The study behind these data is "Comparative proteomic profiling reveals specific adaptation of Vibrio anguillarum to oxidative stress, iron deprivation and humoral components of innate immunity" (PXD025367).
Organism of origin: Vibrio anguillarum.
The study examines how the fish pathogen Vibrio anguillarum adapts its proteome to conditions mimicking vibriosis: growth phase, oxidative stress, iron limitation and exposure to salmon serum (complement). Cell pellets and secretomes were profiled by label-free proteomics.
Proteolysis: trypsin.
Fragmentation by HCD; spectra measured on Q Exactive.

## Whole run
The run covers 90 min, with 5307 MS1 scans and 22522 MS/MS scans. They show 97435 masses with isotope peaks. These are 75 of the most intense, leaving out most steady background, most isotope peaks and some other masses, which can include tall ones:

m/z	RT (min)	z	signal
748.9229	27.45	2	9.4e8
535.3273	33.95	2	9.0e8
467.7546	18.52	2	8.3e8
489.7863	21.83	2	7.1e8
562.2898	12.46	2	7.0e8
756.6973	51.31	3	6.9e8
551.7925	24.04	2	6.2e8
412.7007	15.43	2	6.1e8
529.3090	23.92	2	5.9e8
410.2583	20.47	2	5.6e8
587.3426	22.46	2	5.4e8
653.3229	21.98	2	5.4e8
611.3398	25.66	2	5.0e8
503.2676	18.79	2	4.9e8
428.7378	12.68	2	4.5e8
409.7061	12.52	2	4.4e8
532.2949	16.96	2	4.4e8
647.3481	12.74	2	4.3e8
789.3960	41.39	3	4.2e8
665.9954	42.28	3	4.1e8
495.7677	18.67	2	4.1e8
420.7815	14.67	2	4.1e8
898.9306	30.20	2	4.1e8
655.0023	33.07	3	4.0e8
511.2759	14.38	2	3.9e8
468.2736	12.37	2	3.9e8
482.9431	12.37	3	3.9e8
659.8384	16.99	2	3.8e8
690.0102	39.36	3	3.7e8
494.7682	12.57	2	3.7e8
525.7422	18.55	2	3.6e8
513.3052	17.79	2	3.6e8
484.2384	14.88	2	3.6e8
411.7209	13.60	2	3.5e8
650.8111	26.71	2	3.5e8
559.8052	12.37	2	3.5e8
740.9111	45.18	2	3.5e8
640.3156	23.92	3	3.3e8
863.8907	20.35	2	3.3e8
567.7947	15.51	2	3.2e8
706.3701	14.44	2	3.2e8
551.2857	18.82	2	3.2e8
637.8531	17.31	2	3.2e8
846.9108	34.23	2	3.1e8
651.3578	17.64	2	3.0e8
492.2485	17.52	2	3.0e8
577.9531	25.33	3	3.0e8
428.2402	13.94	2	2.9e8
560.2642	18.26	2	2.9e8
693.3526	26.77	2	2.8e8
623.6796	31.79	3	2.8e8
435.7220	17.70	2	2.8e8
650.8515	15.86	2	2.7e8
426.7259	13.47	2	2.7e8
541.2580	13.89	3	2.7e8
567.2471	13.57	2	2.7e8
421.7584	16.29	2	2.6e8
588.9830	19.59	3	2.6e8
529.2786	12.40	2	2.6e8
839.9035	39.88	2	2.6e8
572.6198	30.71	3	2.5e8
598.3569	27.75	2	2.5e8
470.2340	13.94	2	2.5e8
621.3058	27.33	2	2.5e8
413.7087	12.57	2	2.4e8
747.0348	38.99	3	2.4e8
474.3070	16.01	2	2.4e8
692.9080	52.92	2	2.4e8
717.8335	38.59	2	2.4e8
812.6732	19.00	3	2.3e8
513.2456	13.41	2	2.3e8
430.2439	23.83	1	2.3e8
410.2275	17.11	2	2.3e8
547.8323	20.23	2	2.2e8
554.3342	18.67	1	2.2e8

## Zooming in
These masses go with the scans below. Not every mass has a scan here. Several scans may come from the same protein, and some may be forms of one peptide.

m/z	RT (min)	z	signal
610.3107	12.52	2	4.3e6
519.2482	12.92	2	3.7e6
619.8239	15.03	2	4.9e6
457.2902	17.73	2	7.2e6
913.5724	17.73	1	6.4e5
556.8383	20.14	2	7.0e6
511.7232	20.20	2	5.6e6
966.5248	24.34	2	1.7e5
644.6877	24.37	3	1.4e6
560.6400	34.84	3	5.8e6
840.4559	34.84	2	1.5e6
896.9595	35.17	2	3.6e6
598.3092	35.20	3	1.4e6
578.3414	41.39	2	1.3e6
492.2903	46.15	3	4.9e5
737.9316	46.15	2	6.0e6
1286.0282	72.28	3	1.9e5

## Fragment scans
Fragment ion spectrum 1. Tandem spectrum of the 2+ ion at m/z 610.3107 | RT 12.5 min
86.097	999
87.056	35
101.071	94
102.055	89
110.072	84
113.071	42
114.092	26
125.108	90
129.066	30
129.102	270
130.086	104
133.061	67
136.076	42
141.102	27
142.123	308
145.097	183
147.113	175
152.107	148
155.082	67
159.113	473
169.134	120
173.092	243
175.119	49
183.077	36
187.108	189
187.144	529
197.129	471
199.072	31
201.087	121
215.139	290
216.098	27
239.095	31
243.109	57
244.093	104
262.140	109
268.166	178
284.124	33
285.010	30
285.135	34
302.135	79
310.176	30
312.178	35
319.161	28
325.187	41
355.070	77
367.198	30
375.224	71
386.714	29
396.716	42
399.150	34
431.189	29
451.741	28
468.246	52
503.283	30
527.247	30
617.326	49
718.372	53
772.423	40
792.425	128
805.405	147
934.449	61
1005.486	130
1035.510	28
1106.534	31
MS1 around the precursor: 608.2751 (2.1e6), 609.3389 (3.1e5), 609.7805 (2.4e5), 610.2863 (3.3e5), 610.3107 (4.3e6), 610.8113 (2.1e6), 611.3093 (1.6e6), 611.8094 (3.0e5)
Best hit: LTAESTNQLDK (prob. 99%)
Explained peaks:
86.097	999	L/I immonium
87.056	35	N immonium
101.071	94	Q immonium
102.055	89	E immonium
110.072	84	unknown
113.071	42	unknown
114.092	26	unknown
125.108	90	unknown
129.066	30	unknown
129.102	270	y1-H2O+
130.086	104	y1-NH3+
133.061	67	unknown
136.076	42	unknown
141.102	27	unknown
142.123	308	unknown
145.097	183	internal TA-CO
147.113	175	y1+
152.107	148	unknown
155.082	67	internal TA-H2O
159.113	473	unknown
169.134	120	unknown
173.092	243	internal TA
175.119	49	unknown
183.077	36	internal AE-H2O
187.108	189	unknown
187.144	529	a2+
197.129	471	b2-H2O+
199.072	31	unknown
201.087	121	internal AE
215.139	290	b2+
216.098	27	internal TN
239.095	31	unknown
243.109	57	internal NQ
244.093	104	unknown
262.140	109	y2+
268.166	178	b3-H2O+
284.124	33	internal TAE-H2O
285.010	30	unknown
285.135	34	unknown
302.135	79	internal TAE
310.176	30	unknown
312.178	35	unknown
319.161	28	unknown
325.187	41	unknown
355.070	77	unknown
367.198	30	unknown
375.224	71	y3+
386.714	29	unknown
396.716	42	unknown
399.150	34	unknown
431.189	29	internal STNQ
451.741	28	unknown
468.246	52	unknown
503.283	30	y4+
527.247	30	unknown
617.326	49	y5+
718.372	53	y6+
772.423	40	unknown
792.425	128	unknown
805.405	147	y7+
934.449	61	y8+
1005.486	130	y9+
1035.510	28	unknown
1106.534	31	y10+

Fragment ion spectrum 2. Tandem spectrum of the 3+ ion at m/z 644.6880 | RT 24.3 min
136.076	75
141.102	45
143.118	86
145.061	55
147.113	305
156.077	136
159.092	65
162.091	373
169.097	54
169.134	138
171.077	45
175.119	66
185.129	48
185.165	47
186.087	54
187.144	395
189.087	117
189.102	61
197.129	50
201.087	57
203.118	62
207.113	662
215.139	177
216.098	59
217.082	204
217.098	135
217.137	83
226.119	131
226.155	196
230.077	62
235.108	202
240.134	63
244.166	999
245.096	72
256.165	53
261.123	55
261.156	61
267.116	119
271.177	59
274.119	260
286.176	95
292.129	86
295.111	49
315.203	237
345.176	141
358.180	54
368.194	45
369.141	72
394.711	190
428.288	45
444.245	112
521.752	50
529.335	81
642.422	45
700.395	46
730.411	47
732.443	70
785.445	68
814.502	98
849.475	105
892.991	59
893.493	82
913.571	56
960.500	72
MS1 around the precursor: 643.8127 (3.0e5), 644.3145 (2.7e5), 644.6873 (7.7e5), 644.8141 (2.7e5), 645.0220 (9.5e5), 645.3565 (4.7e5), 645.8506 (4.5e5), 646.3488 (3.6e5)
Best hit: FSGAGLNDEKVTAITLAPK (prob. 99%)
Explained peaks:
136.076	75	unknown
141.102	45	internal AP-CO
143.118	86	unknown
145.061	55	internal SG
147.113	305	y1+
156.077	136	unknown
159.092	65	unknown
162.091	373	unknown
169.097	54	internal AP
169.134	138	unknown
171.077	45	unknown
175.119	66	unknown
185.129	48	internal AI
185.165	47	unknown
186.087	54	internal GAG
187.144	395	internal IT-CO
189.087	117	unknown
189.102	61	unknown
197.129	50	internal IT-H2O
201.087	57	unknown
203.118	62	unknown
207.113	662	a2+
215.139	177	internal IT
216.098	59	internal SGA
217.082	204	unknown
217.098	135	b2-H2O+
217.137	83	unknown
226.119	131	unknown
226.155	196	y2-H2O+
230.077	62	internal ND
235.108	202	b2+
240.134	63	unknown
244.166	999	y2+
245.096	72	unknown
256.165	53	y5-H2O++
261.123	55	unknown
261.156	61	unknown
267.116	119	unknown
271.177	59	unknown
274.119	260	b3-H2O+
286.176	95	internal TAI
292.129	86	b3+
295.111	49	unknown
315.203	237	y3+
345.176	141	unknown
358.180	54	unknown
368.194	45	unknown
369.141	72	unknown
394.711	190	unknown
428.288	45	y4+
444.245	112	unknown
521.752	50	unknown
529.335	81	y5+
642.422	45	y6+
700.395	46	y13++
730.411	47	unknown
732.443	70	unknown
785.445	68	y15++
814.502	98	y8+
849.475	105	y17++
892.991	59	y18++
893.493	82	y18++ isotope
913.571	56	y9+
960.500	72	unknown

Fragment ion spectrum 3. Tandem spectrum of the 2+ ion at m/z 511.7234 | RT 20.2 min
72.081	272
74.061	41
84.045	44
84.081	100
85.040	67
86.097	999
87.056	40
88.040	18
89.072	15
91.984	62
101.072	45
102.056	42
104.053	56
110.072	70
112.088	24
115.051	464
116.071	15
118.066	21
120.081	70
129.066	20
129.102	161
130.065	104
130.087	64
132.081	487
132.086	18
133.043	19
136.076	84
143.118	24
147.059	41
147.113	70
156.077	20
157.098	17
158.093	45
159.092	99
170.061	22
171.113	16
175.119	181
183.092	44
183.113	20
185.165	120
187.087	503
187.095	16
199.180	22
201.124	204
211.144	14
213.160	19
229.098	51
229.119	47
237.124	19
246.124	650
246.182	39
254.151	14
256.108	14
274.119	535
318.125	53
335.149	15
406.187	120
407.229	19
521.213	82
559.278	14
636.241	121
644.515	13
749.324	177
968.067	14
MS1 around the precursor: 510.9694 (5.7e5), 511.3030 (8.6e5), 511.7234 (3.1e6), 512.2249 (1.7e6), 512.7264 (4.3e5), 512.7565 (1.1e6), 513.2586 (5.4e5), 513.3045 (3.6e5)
Best hit: SWLDDAC[Carbamidomethyl]R (prob. 99%)
Explained peaks:
72.081	272	unknown
74.061	41	unknown
84.045	44	unknown
84.081	100	unknown
85.040	67	unknown
86.097	999	L/I immonium
87.056	40	unknown
88.040	18	D immonium
89.072	15	unknown
91.984	62	unknown
101.072	45	unknown
102.056	42	unknown
104.053	56	unknown
110.072	70	unknown
112.088	24	R-NH3 immonium
115.051	464	unknown
116.071	15	unknown
118.066	21	unknown
120.081	70	unknown
129.066	20	unknown
129.102	161	unknown
130.065	104	unknown
130.087	64	unknown
132.081	487	unknown
132.086	18	unknown
133.043	19	C(cam) immonium
136.076	84	unknown
143.118	24	unknown
147.059	41	unknown
147.113	70	unknown
156.077	20	unknown
157.098	17	unknown
158.093	45	y1-NH3+
159.092	99	W immonium
170.061	22	unknown
171.113	16	unknown
175.119	181	y1+
183.092	44	unknown
183.113	20	unknown
185.165	120	unknown
187.087	503	unknown
187.095	16	unknown
199.180	22	unknown
201.124	204	internal LD-CO
211.144	14	unknown
213.160	19	unknown
229.098	51	unknown
229.119	47	internal LD
237.124	19	unknown
246.124	650	a2+
246.182	39	unknown
254.151	14	unknown
256.108	14	b2-H2O+
274.119	535	b2+
318.125	53	y2-NH3+
335.149	15	y2+
406.187	120	y3+
407.229	19	unknown
521.213	82	y4+
559.278	14	unknown
636.241	121	y5+
644.515	13	unknown
749.324	177	y6+
968.067	14	unknown

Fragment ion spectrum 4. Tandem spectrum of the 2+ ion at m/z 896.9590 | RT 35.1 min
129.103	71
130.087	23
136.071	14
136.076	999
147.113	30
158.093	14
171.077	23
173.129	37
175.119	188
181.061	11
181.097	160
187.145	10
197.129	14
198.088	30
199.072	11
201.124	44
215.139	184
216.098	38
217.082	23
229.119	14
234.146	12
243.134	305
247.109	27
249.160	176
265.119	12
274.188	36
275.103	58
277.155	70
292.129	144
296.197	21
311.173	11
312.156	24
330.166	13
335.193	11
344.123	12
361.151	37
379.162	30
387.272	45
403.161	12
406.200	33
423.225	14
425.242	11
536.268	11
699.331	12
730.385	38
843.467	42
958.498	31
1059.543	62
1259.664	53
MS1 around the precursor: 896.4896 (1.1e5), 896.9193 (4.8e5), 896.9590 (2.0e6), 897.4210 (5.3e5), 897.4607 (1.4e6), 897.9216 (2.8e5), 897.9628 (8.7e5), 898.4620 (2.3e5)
Best hit: LEYQSLTDINNDLVR (prob. 99%)
Explained peaks:
129.103	71	unknown
130.087	23	unknown
136.071	14	unknown
136.076	999	Y immonium
147.113	30	unknown
158.093	14	y1-NH3+
171.077	23	unknown
173.129	37	internal SL-CO
175.119	188	y1+
181.061	11	unknown
181.097	160	unknown
187.145	10	unknown
197.129	14	unknown
198.088	30	internal QS-H2O
199.072	11	internal TD-H2O
201.124	44	internal SL
215.139	184	a2+
216.098	38	internal QS
217.082	23	internal TD
229.119	14	internal DI
234.146	12	unknown
243.134	305	b2+
247.109	27	unknown
249.160	176	unknown
265.119	12	unknown
274.188	36	y2+
275.103	58	unknown
277.155	70	unknown
292.129	144	internal YQ
296.197	21	unknown
311.173	11	unknown
312.156	24	internal LTD-H2O
330.166	13	internal LTD
335.193	11	unknown
344.123	12	internal NND
361.151	37	internal YQS-H2O
379.162	30	internal YQS
387.272	45	y3+
403.161	12	unknown
406.200	33	b3+
423.225	14	unknown
425.242	11	unknown
536.268	11	unknown
699.331	12	unknown
730.385	38	y6+
843.467	42	y7+
958.498	31	y8+
1059.543	62	y9+
1259.664	53	y11+

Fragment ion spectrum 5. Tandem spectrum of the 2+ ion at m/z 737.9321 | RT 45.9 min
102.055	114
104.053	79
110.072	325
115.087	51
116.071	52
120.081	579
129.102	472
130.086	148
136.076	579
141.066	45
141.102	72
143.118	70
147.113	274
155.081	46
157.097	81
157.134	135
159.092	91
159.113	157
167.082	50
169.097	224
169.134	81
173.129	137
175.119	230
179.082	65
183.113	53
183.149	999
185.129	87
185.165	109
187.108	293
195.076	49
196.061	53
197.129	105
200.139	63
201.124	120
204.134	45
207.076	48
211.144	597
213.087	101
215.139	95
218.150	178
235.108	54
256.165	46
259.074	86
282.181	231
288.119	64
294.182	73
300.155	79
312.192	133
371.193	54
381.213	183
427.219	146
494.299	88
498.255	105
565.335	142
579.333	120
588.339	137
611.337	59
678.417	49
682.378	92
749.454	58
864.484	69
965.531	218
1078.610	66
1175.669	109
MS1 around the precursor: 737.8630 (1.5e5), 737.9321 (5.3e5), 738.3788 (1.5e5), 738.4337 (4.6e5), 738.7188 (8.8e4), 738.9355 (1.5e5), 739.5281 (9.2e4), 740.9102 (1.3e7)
Best hit: VSLPLTDAIALYAK (prob. 99%)
Explained peaks:
102.055	114	unknown
104.053	79	unknown
110.072	325	unknown
115.087	51	unknown
116.071	52	unknown
120.081	579	unknown
129.102	472	y1-H2O+
130.086	148	y1-NH3+
136.076	579	Y immonium
141.066	45	unknown
141.102	72	unknown
143.118	70	unknown
147.113	274	y1+
155.081	46	unknown
157.097	81	unknown
157.134	135	unknown
159.092	91	unknown
159.113	157	a2+
167.082	50	unknown
169.097	224	b2-H2O+
169.134	81	unknown
173.129	137	unknown
175.119	230	unknown
179.082	65	unknown
183.113	53	unknown
183.149	999	unknown
185.129	87	unknown
185.165	109	unknown
187.108	293	b2+
195.076	49	unknown
196.061	53	unknown
197.129	105	unknown
200.139	63	y2-H2O+
201.124	120	y2-NH3+
204.134	45	unknown
207.076	48	unknown
211.144	597	unknown
213.087	101	unknown
215.139	95	unknown
218.150	178	y2+
235.108	54	unknown
256.165	46	internal AIA
259.074	86	unknown
282.181	231	b3-H2O+
288.119	64	internal TDA
294.182	73	internal PLT-H2O
300.155	79	internal DAI
312.192	133	internal PLT
371.193	54	internal DAIA
381.213	183	y3+
427.219	146	internal PLTD
494.299	88	y4+
498.255	105	internal PLTDA
565.335	142	y5+
579.333	120	y11-H2O++
588.339	137	y11++
611.337	59	internal PLTDAI
678.417	49	y6+
682.378	92	unknown
749.454	58	y7+
864.484	69	y8+
965.531	218	y9+
1078.610	66	y10+
1175.669	109	y11+

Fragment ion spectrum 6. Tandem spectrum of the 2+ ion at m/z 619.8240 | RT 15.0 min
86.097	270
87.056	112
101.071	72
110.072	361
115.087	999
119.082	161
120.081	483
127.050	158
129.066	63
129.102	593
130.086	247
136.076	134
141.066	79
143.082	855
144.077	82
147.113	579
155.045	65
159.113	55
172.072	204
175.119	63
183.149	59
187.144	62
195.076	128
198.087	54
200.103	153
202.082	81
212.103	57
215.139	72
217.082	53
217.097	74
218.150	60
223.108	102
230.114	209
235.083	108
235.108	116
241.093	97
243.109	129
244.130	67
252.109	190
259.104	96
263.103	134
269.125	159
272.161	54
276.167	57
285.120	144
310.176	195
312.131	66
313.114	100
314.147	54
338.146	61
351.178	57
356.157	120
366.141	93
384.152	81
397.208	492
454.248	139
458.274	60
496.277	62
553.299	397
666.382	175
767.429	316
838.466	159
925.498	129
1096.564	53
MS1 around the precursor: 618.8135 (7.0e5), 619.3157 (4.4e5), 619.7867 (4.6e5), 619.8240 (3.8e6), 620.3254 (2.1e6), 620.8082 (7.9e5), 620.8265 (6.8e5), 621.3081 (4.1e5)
Best hit: AAGNSATLGVSYK (prob. 99%)
Explained peaks:
86.097	270	L/I immonium
87.056	112	N immonium
101.071	72	internal AG-CO
110.072	361	unknown
115.087	999	a2+
119.082	161	unknown
120.081	483	unknown
127.050	158	unknown
129.066	63	internal AG
129.102	593	y1-H2O+
130.086	247	y1-NH3+
136.076	134	Y immonium
141.066	79	unknown
143.082	855	b2+
144.077	82	internal GN-CO
147.113	579	y1+
155.045	65	unknown
159.113	55	unknown
172.072	204	internal GN
175.119	63	unknown
183.149	59	unknown
187.144	62	internal TL-CO
195.076	128	unknown
198.087	54	unknown
200.103	153	b3+
202.082	81	internal NS
212.103	57	unknown
215.139	72	internal TL
217.082	53	unknown
217.097	74	unknown
218.150	60	unknown
223.108	102	unknown
230.114	209	unknown
235.083	108	unknown
235.108	116	unknown
241.093	97	internal GNS-H2O
243.109	129	internal AGN
244.130	67	internal GVS
252.109	190	unknown
259.104	96	internal GNS
263.103	134	unknown
269.125	159	unknown
272.161	54	internal TLG
276.167	57	unknown
285.120	144	unknown
310.176	195	y2+
312.131	66	unknown
313.114	100	unknown
314.147	54	b4+
338.146	61	unknown
351.178	57	unknown
356.157	120	unknown
366.141	93	unknown
384.152	81	b5-NH3+
397.208	492	y3+
454.248	139	y9-H2O++
458.274	60	unknown
496.277	62	y4+
553.299	397	y5+
666.382	175	y6+
767.429	316	y7+
838.466	159	y8+
925.498	129	y9+
1096.564	53	y11+

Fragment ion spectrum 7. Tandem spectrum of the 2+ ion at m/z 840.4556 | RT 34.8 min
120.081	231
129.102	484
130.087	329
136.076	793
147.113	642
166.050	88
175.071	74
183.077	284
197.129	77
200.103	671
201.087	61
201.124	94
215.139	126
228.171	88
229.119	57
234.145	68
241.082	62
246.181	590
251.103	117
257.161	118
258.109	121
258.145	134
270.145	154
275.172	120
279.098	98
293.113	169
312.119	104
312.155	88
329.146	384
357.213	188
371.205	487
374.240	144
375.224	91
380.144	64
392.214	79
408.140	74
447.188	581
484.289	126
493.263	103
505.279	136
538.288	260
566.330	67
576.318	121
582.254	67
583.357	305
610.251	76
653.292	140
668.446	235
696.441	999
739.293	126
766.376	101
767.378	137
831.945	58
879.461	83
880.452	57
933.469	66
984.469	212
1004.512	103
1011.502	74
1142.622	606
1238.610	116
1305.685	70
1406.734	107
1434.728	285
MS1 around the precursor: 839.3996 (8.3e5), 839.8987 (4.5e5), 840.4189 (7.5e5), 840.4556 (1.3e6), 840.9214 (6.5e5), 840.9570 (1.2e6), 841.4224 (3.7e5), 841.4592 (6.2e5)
Best hit: RVDIVIPSFDYEVK (prob. 99%)
Explained peaks:
120.081	231	F immonium
129.102	484	y1-H2O+
130.087	329	y1-NH3+
136.076	793	Y immonium
147.113	642	y1+
166.050	88	unknown
175.071	74	unknown
183.077	284	unknown
197.129	77	unknown
200.103	671	unknown
201.087	61	unknown
201.124	94	internal DI-CO
215.139	126	unknown
228.171	88	y2-H2O+
229.119	57	internal DI
234.145	68	unknown
241.082	62	unknown
246.181	590	y2+
251.103	117	internal DY-CO
257.161	118	unknown
258.109	121	unknown
258.145	134	unknown
270.145	154	unknown
275.172	120	unknown
279.098	98	internal DY
293.113	169	internal YE
312.119	104	unknown
312.155	88	unknown
329.146	384	unknown
357.213	188	y3-H2O+
371.205	487	b3+
374.240	144	unknown
375.224	91	y3+
380.144	64	unknown
392.214	79	unknown
408.140	74	internal DYE
447.188	581	internal PSFD
484.289	126	b4+
493.263	103	unknown
505.279	136	unknown
538.288	260	y4+
566.330	67	b5-NH3+
576.318	121	unknown
582.254	67	unknown
583.357	305	b5+
610.251	76	internal PSFDY
653.292	140	unknown
668.446	235	a6+
696.441	999	b6+
739.293	126	internal PSFDYE
766.376	101	unknown
767.378	137	unknown
831.945	58	precursor-NH3++
879.461	83	unknown
880.452	57	unknown
933.469	66	unknown
984.469	212	y8+
1004.512	103	unknown
1011.502	74	unknown
1142.622	606	b10+
1238.610	116	unknown
1305.685	70	b11+
1406.734	107	a12+
1434.728	285	b12+
Likely also present: AQELSFAEEVAMVQK/2 at m/z 840.42, with b2+ at 200.103, y2+ at 275.172, b3+ at 329.146, y3+ at 374.240, y4+ at 505.279, y5+ at 576.318, y8+ at 933.469, y9+ at 1004.512, y11+ at 1238.610

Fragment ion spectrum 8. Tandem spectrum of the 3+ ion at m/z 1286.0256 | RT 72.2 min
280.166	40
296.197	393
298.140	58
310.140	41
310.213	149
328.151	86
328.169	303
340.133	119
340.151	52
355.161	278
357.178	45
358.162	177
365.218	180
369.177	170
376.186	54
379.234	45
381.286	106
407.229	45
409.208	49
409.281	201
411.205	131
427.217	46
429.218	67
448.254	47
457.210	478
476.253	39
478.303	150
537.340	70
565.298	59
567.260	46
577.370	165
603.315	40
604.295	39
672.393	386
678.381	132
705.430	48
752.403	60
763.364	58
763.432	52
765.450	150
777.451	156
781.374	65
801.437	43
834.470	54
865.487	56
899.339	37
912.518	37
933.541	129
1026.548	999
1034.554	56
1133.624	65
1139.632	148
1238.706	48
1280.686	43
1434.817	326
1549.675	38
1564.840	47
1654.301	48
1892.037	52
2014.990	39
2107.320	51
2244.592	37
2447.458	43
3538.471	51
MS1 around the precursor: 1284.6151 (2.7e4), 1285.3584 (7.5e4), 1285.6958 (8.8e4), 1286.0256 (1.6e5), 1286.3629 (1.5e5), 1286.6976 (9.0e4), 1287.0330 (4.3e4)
Best hit: AEPAPVIVQEVFVEEVVQPMVEPVVIPQEPETVVK isolated at M+2 (prob. 75%); AEPAPVIVQEVFVEEVVQ[Deamidated]PMVEPVVIPQEPETVVK isolated at M+1 (prob. 10%)
Explained peaks under the best match:
280.166	40	unknown
296.197	393	internal PVV
298.140	58	b3+
310.140	41	internal PET-H2O
310.213	149	internal PVI
328.151	86	internal PET
328.169	303	internal PMV
340.133	119	unknown
340.151	52	internal VEE-H2O
355.161	278	internal PQE
357.178	45	internal VQE
358.162	177	internal VEE
365.218	180	internal PAPV
369.177	170	b4+
376.186	54	internal EVF
379.234	45	unknown
381.286	106	unknown
407.229	45	unknown
409.208	49	unknown
409.281	201	internal PVIV
411.205	131	unknown
427.217	46	internal PETV
429.218	67	unknown
448.254	47	unknown
457.210	478	internal PMVE
476.253	39	unknown
478.303	150	internal PAPVI
537.340	70	internal PVIVQ
565.298	59	b6+
567.260	46	unknown
577.370	165	internal PAPVIV
603.315	40	unknown
604.295	39	unknown
672.393	386	y6+
678.381	132	b7+
705.430	48	unknown
752.403	60	unknown
763.364	58	unknown
763.432	52	unknown
765.450	150	unknown
777.451	156	b8+
781.374	65	unknown
801.437	43	y7+
834.470	54	unknown
865.487	56	unknown
899.339	37	unknown
912.518	37	unknown
933.541	129	unknown
1026.548	999	y9+
1034.554	56	b10+
1133.624	65	b11+
1139.632	148	y10+
1238.706	48	y11+
1280.686	43	b12+
1434.817	326	y13+
1549.675	38	unknown
1564.840	47	unknown
1654.301	48	unknown
1892.037	52	unknown
2014.990	39	unknown
2107.320	51	unknown
2244.592	37	unknown
2447.458	43	unknown
3538.471	51	unknown

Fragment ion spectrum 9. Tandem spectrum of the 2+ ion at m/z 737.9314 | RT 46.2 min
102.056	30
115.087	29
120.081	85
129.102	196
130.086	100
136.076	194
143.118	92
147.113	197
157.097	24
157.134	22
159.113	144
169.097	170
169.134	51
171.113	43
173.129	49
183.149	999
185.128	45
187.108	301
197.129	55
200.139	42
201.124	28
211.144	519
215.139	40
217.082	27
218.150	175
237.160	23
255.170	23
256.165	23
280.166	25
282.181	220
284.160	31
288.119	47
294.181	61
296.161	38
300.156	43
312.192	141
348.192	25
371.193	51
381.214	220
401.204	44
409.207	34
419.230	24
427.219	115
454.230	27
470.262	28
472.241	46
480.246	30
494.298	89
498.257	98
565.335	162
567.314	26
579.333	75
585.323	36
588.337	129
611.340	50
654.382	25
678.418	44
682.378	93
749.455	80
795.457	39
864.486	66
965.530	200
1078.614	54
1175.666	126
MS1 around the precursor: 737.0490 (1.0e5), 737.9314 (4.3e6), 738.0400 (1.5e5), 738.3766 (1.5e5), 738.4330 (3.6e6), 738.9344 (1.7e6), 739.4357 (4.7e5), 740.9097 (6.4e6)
The same precursor as scan 5 and at about the same time. Recurring here: that scan's y5+, y6+, y7+, y8+, y9+, y10+, y11+ and y11++.
Best hit: VSLPLTDAIALYAK (prob. 99%)
Explained peaks:
102.056	30	unknown
115.087	29	unknown
120.081	85	unknown
129.102	196	y1-H2O+
130.086	100	y1-NH3+
136.076	194	Y immonium
143.118	92	unknown
147.113	197	y1+
157.097	24	unknown
157.134	22	internal AI-CO
159.113	144	a2+
169.097	170	b2-H2O+
169.134	51	unknown
171.113	43	unknown
173.129	49	unknown
183.149	999	internal LP-CO
185.128	45	internal AI
187.108	301	b2+
197.129	55	internal LT-H2O
200.139	42	y2-H2O+
201.124	28	y2-NH3+
211.144	519	internal LP
215.139	40	internal LT
217.082	27	internal TD
218.150	175	y2+
237.160	23	unknown
255.170	23	unknown
256.165	23	internal AIA
280.166	25	unknown
282.181	220	b3-H2O+
284.160	31	unknown
288.119	47	internal TDA
294.181	61	internal PLT-H2O
296.161	38	unknown
300.156	43	internal DAI
312.192	141	internal PLT
348.192	25	internal ALY
371.193	51	internal DAIA
381.214	220	y3+
401.204	44	internal LTDA
409.207	34	unknown
419.230	24	internal ALYA
427.219	115	internal PLTD
454.230	27	unknown
470.262	28	unknown
472.241	46	unknown
480.246	30	unknown
494.298	89	y4+
498.257	98	internal PLTDA
565.335	162	y5+
567.314	26	unknown
579.333	75	y11-H2O++
585.323	36	unknown
588.337	129	y11++
611.340	50	internal PLTDAI
654.382	25	unknown
678.418	44	y6+
682.378	93	unknown
749.455	80	y7+
795.457	39	unknown
864.486	66	y8+
965.530	200	y9+
1078.614	54	y10+
1175.666	126	y11+

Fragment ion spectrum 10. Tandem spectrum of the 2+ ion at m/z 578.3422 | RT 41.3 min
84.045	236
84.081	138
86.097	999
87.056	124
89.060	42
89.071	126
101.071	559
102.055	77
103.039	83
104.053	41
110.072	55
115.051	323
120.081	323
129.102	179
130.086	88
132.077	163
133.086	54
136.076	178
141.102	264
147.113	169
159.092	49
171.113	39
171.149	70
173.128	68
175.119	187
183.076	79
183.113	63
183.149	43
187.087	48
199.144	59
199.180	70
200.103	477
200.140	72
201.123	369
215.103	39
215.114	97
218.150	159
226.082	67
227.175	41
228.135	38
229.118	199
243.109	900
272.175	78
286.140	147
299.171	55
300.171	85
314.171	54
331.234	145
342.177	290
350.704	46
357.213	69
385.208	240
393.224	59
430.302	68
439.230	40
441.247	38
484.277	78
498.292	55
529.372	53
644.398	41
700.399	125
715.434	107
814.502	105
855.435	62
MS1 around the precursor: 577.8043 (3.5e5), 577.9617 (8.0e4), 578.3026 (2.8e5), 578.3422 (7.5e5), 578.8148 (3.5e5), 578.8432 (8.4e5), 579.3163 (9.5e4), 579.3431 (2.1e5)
Best hit: [Carbamyl]-AQVVADVVIAK (prob. 85%); anything else (prob. 15%)
Explained peaks:
84.045	236	Q-NH3 immonium
84.081	138	K-NH3 immonium
86.097	999	L/I immonium
87.056	124	a1+
89.060	42	unknown
89.071	126	unknown
101.071	559	Q immonium
102.055	77	unknown
103.039	83	unknown
104.053	41	unknown
110.072	55	unknown
115.051	323	b1+
120.081	323	unknown
129.102	179	y1-H2O+
130.086	88	y1-NH3+
132.077	163	unknown
133.086	54	unknown
136.076	178	unknown
141.102	264	unknown
147.113	169	y1+
159.092	49	unknown
171.113	39	internal VA
171.149	70	internal VV-CO
173.128	68	unknown
175.119	187	unknown
183.076	79	unknown
183.113	63	unknown
183.149	43	unknown
187.087	48	unknown
199.144	59	internal VV
199.180	70	unknown
200.103	477	unknown
200.140	72	y2-H2O+
201.123	369	y2-NH3+
215.103	39	internal DV
215.114	97	a2+
218.150	159	y2+
226.082	67	b2-NH3+
227.175	41	unknown
228.135	38	internal QV
229.118	199	unknown
243.109	900	b2+
272.175	78	unknown
286.140	147	internal VAD
299.171	55	unknown
300.171	85	unknown
314.171	54	internal DVV
331.234	145	y3+
342.177	290	b3+
350.704	46	unknown
357.213	69	unknown
385.208	240	internal VVAD
393.224	59	unknown
430.302	68	y4+
439.230	40	unknown
441.247	38	b4+
484.277	78	unknown
498.292	55	unknown
529.372	53	y5+
644.398	41	y6+
700.399	125	unknown
715.434	107	y7+
814.502	105	y8+
855.435	62	unknown

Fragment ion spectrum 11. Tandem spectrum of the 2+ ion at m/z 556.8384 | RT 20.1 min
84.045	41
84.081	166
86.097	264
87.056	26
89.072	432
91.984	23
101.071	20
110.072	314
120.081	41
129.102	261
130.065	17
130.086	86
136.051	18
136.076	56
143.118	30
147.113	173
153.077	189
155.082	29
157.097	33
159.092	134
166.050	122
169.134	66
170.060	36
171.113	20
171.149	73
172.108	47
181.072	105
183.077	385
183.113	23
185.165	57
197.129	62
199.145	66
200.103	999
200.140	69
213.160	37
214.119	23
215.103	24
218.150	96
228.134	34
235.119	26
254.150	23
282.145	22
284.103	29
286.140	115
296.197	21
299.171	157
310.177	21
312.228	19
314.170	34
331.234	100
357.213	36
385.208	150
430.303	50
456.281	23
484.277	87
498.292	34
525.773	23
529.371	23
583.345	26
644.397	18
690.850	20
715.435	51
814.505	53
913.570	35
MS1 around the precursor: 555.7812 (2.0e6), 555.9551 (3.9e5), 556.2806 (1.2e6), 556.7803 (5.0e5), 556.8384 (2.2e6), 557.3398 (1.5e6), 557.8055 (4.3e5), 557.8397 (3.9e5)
Against scan 10, this peptide measures about 43.01 Da lighter. Recurring here: scan 10's y1+, y2+, y3+, y4+, y5+, y6+, y7+ and y8+. Shifted by that mass: that scan's b2+ to 200.103, b3+ to 299.171.
Best hit: AQVVADVVIAK (prob. 99%)
Explained peaks:
84.045	41	Q-NH3 immonium
84.081	166	K-NH3 immonium
86.097	264	L/I immonium
87.056	26	unknown
89.072	432	unknown
91.984	23	unknown
101.071	20	Q immonium
110.072	314	unknown
120.081	41	unknown
129.102	261	y1-H2O+
130.065	17	unknown
130.086	86	y1-NH3+
136.051	18	unknown
136.076	56	unknown
143.118	30	internal VA-CO
147.113	173	y1+
153.077	189	unknown
155.082	29	unknown
157.097	33	unknown
159.092	134	unknown
166.050	122	unknown
169.134	66	unknown
170.060	36	unknown
171.113	20	internal VA
171.149	73	internal VV-CO
172.108	47	a2+
181.072	105	unknown
183.077	385	b2-NH3+
183.113	23	unknown
185.165	57	internal VI-CO
197.129	62	unknown
199.145	66	internal VV
200.103	999	b2+
200.140	69	y2-H2O+
213.160	37	internal VI
214.119	23	unknown
215.103	24	internal DV
218.150	96	y2+
228.134	34	internal QV
235.119	26	unknown
254.150	23	unknown
282.145	22	b3-NH3+
284.103	29	unknown
286.140	115	internal VAD
296.197	21	unknown
299.171	157	b3+
310.177	21	unknown
312.228	19	internal VVI
314.170	34	internal DVV
331.234	100	y3+
357.213	36	unknown
385.208	150	internal VVAD
430.303	50	y4+
456.281	23	unknown
484.277	87	unknown
498.292	34	unknown
525.773	23	unknown
529.371	23	y5+
583.345	26	unknown
644.397	18	y6+
690.850	20	unknown
715.435	51	y7+
814.505	53	y8+
913.570	35	y9+

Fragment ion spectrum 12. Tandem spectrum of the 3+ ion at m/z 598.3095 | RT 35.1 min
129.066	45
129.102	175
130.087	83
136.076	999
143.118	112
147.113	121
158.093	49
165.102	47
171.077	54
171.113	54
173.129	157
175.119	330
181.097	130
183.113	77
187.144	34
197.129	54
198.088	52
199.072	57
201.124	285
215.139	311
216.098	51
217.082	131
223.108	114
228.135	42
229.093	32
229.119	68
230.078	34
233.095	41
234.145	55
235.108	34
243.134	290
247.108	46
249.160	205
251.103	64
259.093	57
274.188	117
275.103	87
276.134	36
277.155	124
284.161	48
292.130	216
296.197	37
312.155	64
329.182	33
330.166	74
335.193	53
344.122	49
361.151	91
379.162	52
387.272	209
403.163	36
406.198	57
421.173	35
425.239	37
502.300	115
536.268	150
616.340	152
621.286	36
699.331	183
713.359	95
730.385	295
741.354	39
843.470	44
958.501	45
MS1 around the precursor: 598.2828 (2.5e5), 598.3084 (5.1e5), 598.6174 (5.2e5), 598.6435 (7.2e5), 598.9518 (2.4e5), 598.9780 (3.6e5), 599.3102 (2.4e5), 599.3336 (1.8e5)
The same neutral mass as scan 4, at another charge and at about the same time. Recurring here: scan 4's b2+, b3+, y1+, y2+, y3+, y6+, y7+ and y8+.
Best hit: LEYQSLTDINNDLVR (prob. 99%)
Explained peaks:
129.066	45	unknown
129.102	175	unknown
130.087	83	unknown
136.076	999	Y immonium
143.118	112	unknown
147.113	121	unknown
158.093	49	y1-NH3+
165.102	47	unknown
171.077	54	unknown
171.113	54	unknown
173.129	157	internal SL-CO
175.119	330	y1+
181.097	130	unknown
183.113	77	internal SL-H2O
187.144	34	unknown
197.129	54	unknown
198.088	52	internal QS-H2O
199.072	57	internal TD-H2O
201.124	285	internal SL
215.139	311	a2+
216.098	51	internal QS
217.082	131	internal TD
223.108	114	unknown
228.135	42	internal IN
229.093	32	internal NN
229.119	68	internal DI
230.078	34	internal ND
233.095	41	unknown
234.145	55	unknown
235.108	34	unknown
243.134	290	b2+
247.108	46	unknown
249.160	205	unknown
251.103	64	unknown
259.093	57	unknown
274.188	117	y2+
275.103	87	unknown
276.134	36	unknown
277.155	124	unknown
284.161	48	unknown
292.130	216	internal YQ
296.197	37	unknown
312.155	64	internal LTD-H2O
329.182	33	internal QSL
330.166	74	internal LTD
335.193	53	unknown
344.122	49	internal NND
361.151	91	internal YQS-H2O
379.162	52	internal YQS
387.272	209	y3+
403.163	36	internal EYQ-H2O
406.198	57	b3+
421.173	35	internal EYQ
425.239	37	unknown
502.300	115	y4+
536.268	150	unknown
616.340	152	y5+
621.286	36	b5+
699.331	183	unknown
713.359	95	y6-NH3+
730.385	295	y6+
741.354	39	unknown
843.470	44	y7+
958.501	45	y8+

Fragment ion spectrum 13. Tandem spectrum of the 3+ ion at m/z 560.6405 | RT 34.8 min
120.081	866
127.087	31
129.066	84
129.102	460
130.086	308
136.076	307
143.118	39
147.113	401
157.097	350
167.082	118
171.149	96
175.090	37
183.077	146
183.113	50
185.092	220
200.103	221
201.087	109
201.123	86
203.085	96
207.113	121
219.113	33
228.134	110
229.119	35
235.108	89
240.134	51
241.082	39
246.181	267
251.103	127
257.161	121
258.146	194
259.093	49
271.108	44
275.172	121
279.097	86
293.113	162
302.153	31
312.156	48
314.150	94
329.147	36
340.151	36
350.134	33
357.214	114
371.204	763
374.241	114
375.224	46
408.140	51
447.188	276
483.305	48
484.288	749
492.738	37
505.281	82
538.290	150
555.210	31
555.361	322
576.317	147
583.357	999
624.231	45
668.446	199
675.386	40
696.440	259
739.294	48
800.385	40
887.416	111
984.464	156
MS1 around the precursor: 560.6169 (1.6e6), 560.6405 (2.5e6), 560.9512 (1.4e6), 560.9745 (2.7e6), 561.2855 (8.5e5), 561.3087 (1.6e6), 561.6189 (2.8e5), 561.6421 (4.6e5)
Same neutral mass as scan 7, in a different charge state and at about the same time. Recurring here: scan 7's b4+, b5+, b6+, y1+, y2+, y3+, y4+ and y8+.
Best hit: RVDIVIPSFDYEVK (prob. 99%)
Explained peaks:
120.081	866	b2-NH3++
127.087	31	unknown
129.066	84	unknown
129.102	460	y1-H2O+
130.086	308	y1-NH3+
136.076	307	Y immonium
143.118	39	unknown
147.113	401	y1+
157.097	350	internal PS-CO
167.082	118	internal PS-H2O
171.149	96	unknown
175.090	37	unknown
183.077	146	unknown
183.113	50	unknown
185.092	220	internal PS
200.103	221	unknown
201.087	109	unknown
201.123	86	internal DI-CO
203.085	96	unknown
207.113	121	internal SF-CO
219.113	33	unknown
228.134	110	unknown
229.119	35	internal DI
235.108	89	internal SF
240.134	51	unknown
241.082	39	unknown
246.181	267	y2+
251.103	127	internal DY-CO
257.161	121	unknown
258.146	194	unknown
259.093	49	unknown
271.108	44	unknown
275.172	121	unknown
279.097	86	internal DY
293.113	162	internal YE
302.153	31	unknown
312.156	48	unknown
314.150	94	unknown
329.147	36	unknown
340.151	36	unknown
350.134	33	internal SFD
357.214	114	y3-H2O+
371.204	763	b3+
374.241	114	unknown
375.224	46	y3+
408.140	51	internal DYE
447.188	276	internal PSFD
483.305	48	unknown
484.288	749	b4+
492.738	37	y8++
505.281	82	unknown
538.290	150	y4+
555.210	31	internal FDYE
555.361	322	a5+
576.317	147	unknown
583.357	999	b5+
624.231	45	unknown
668.446	199	a6+
675.386	40	unknown
696.440	259	b6+
739.294	48	internal PSFDYE
800.385	40	y6+
887.416	111	y7+
984.464	156	y8+
Likely also present: AQELSFAEEVAMVQK/3 at m/z 560.62, with b2+ at 200.103, y2+ at 275.172, b3+ at 329.147, y3+ at 374.241, y4+ at 505.281, y5+ at 576.317, y6+ at 675.386

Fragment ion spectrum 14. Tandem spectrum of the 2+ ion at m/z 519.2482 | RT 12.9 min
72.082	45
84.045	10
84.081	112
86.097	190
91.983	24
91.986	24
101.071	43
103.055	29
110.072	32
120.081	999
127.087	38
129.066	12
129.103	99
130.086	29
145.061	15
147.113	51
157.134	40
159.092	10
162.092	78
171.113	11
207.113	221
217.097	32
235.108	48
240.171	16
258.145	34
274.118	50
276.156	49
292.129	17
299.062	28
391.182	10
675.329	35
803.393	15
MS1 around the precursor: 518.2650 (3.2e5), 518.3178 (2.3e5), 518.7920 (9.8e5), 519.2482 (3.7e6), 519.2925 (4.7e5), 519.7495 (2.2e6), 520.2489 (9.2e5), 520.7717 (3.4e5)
Against scan 2, the neutral mass is about 894.56 Da lighter. Recurring here: scan 2's b2+, b3+ and y1+.
Best hit: FSGAGLNDEK (prob. 95%)
Explained peaks:
72.082	45	unknown
84.045	10	E-H2O immonium
84.081	112	K-NH3 immonium
86.097	190	L/I immonium
91.983	24	unknown
91.986	24	unknown
101.071	43	internal GA-CO
103.055	29	unknown
110.072	32	unknown
120.081	999	F immonium
127.087	38	unknown
129.066	12	internal GA
129.103	99	y1-H2O+
130.086	29	y1-NH3+
145.061	15	internal SG
147.113	51	y1+
157.134	40	unknown
159.092	10	unknown
162.092	78	unknown
171.113	11	internal GL
207.113	221	a2+
217.097	32	b2-H2O+
235.108	48	b2+
240.171	16	unknown
258.145	34	y2-H2O+
274.118	50	b3-H2O+
276.156	49	y2+
292.129	17	b3+
299.062	28	unknown
391.182	10	y3+
675.329	35	y6+
803.393	15	y8+

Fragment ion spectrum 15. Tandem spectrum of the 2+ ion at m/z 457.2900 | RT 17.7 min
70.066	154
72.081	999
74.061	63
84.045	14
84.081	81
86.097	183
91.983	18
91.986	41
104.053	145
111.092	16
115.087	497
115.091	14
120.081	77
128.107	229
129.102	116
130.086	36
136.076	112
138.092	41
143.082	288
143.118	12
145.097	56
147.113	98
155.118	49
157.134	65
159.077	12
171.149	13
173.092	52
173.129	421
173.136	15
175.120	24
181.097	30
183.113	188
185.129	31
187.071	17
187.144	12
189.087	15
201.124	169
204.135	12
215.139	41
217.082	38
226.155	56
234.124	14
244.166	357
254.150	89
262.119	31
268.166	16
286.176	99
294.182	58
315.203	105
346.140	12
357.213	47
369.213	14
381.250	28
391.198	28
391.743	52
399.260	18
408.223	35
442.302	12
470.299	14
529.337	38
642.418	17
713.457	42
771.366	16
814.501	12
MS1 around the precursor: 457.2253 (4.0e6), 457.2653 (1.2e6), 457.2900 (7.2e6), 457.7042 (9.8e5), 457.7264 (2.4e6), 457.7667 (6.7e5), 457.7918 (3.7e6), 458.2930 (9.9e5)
Compared with scan 2, the neutral mass is about 1018.48 Da lighter. Recurring here: that scan's y1+, y2+, y3+, y5+, y6+ and y8+.
Best hit: VTAITLAPK (prob. 99%)
Explained peaks:
70.066	154	P immonium
72.081	999	V immonium
74.061	63	T immonium
84.045	14	unknown
84.081	81	K-NH3 immonium
86.097	183	L/I immonium
91.983	18	unknown
91.986	41	unknown
104.053	145	unknown
111.092	16	unknown
115.087	497	unknown
115.091	14	unknown
120.081	77	unknown
128.107	229	unknown
129.102	116	y1-H2O+
130.086	36	y1-NH3+
136.076	112	unknown
138.092	41	unknown
143.082	288	unknown
143.118	12	unknown
145.097	56	internal TA-CO
147.113	98	y1+
155.118	49	unknown
157.134	65	internal AI-CO
159.077	12	unknown
171.149	13	unknown
173.092	52	internal TA
173.129	421	a2+
173.136	15	unknown
175.120	24	unknown
181.097	30	unknown
183.113	188	b2-H2O+
185.129	31	internal AI
187.071	17	unknown
187.144	12	internal IT-CO
189.087	15	unknown
201.124	169	b2+
204.135	12	unknown
215.139	41	internal IT
217.082	38	unknown
226.155	56	y2-H2O+
234.124	14	unknown
244.166	357	y2+
254.150	89	b3-H2O+
262.119	31	unknown
268.166	16	internal TAI-H2O
286.176	99	internal TAI
294.182	58	unknown
315.203	105	y3+
346.140	12	unknown
357.213	47	unknown
369.213	14	unknown
381.250	28	unknown
391.198	28	unknown
391.743	52	unknown
399.260	18	internal AITL
408.223	35	unknown
442.302	12	unknown
470.299	14	unknown
529.337	38	y5+
642.418	17	y6+
713.457	42	y7+
771.366	16	unknown
814.501	12	y8+

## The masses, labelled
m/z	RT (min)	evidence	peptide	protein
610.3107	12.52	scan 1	LTAESTNQLDK	OmpA family protein (A0AAW4ACB7)
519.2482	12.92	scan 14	FSGAGLNDEK	OmpA family protein (A0AAW4ACB7)
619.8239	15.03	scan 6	AAGNSATLGVSYK	OmpA family protein (A0AAW4ACB7)
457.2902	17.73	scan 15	VTAITLAPK	OmpA family protein (A0AAW4ACB7)
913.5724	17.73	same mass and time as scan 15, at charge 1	VTAITLAPK	OmpA family protein (A0AAW4ACB7)
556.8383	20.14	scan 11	AQVVADVVIAK	OmpA family protein (A0AAW4ACB7)
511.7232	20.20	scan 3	SWLDDAC[Carbamidomethyl]R	OmpA family protein (A0AAW4ACB7)
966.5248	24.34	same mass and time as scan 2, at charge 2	FSGAGLNDEKVTAITLAPK	OmpA family protein (A0AAW4ACB7)
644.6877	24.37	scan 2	FSGAGLNDEKVTAITLAPK	OmpA family protein (A0AAW4ACB7)
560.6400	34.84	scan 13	RVDIVIPSFDYEVK	OmpA family protein (A0AAW4ACB7)
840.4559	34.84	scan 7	RVDIVIPSFDYEVK	OmpA family protein (A0AAW4ACB7)
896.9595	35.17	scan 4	LEYQSLTDINNDLVR	OmpA family protein (A0AAW4ACB7)
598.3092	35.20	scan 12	LEYQSLTDINNDLVR	OmpA family protein (A0AAW4ACB7)
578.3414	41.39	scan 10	[Carbamyl]-AQVVADVVIAK	OmpA family protein (A0AAW4ACB7)
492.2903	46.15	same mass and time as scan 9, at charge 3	VSLPLTDAIALYAK	OmpA family protein (A0AAW4ACB7)
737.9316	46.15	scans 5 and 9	VSLPLTDAIALYAK	OmpA family protein (A0AAW4ACB7)
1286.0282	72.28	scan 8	AEPAPVIVQEVFVEEVVQPMVEPVVIPQEPETVVK isolated at M+2 (uncertain)	OmpA family protein (A0AAW4ACB7)

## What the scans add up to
- Scans 1, 2, 3, 4, 5, 6, 7, 8, 9, 10, 11, 12, 13, 14 and 15: 11 peptides of OmpA family protein (EAY07_04925, A0AAW4ACB7). These scans cover residues 43-50, 86-118, 152-179, 185-219, 238-248, 284-294 and 326-339 of its 339 residues.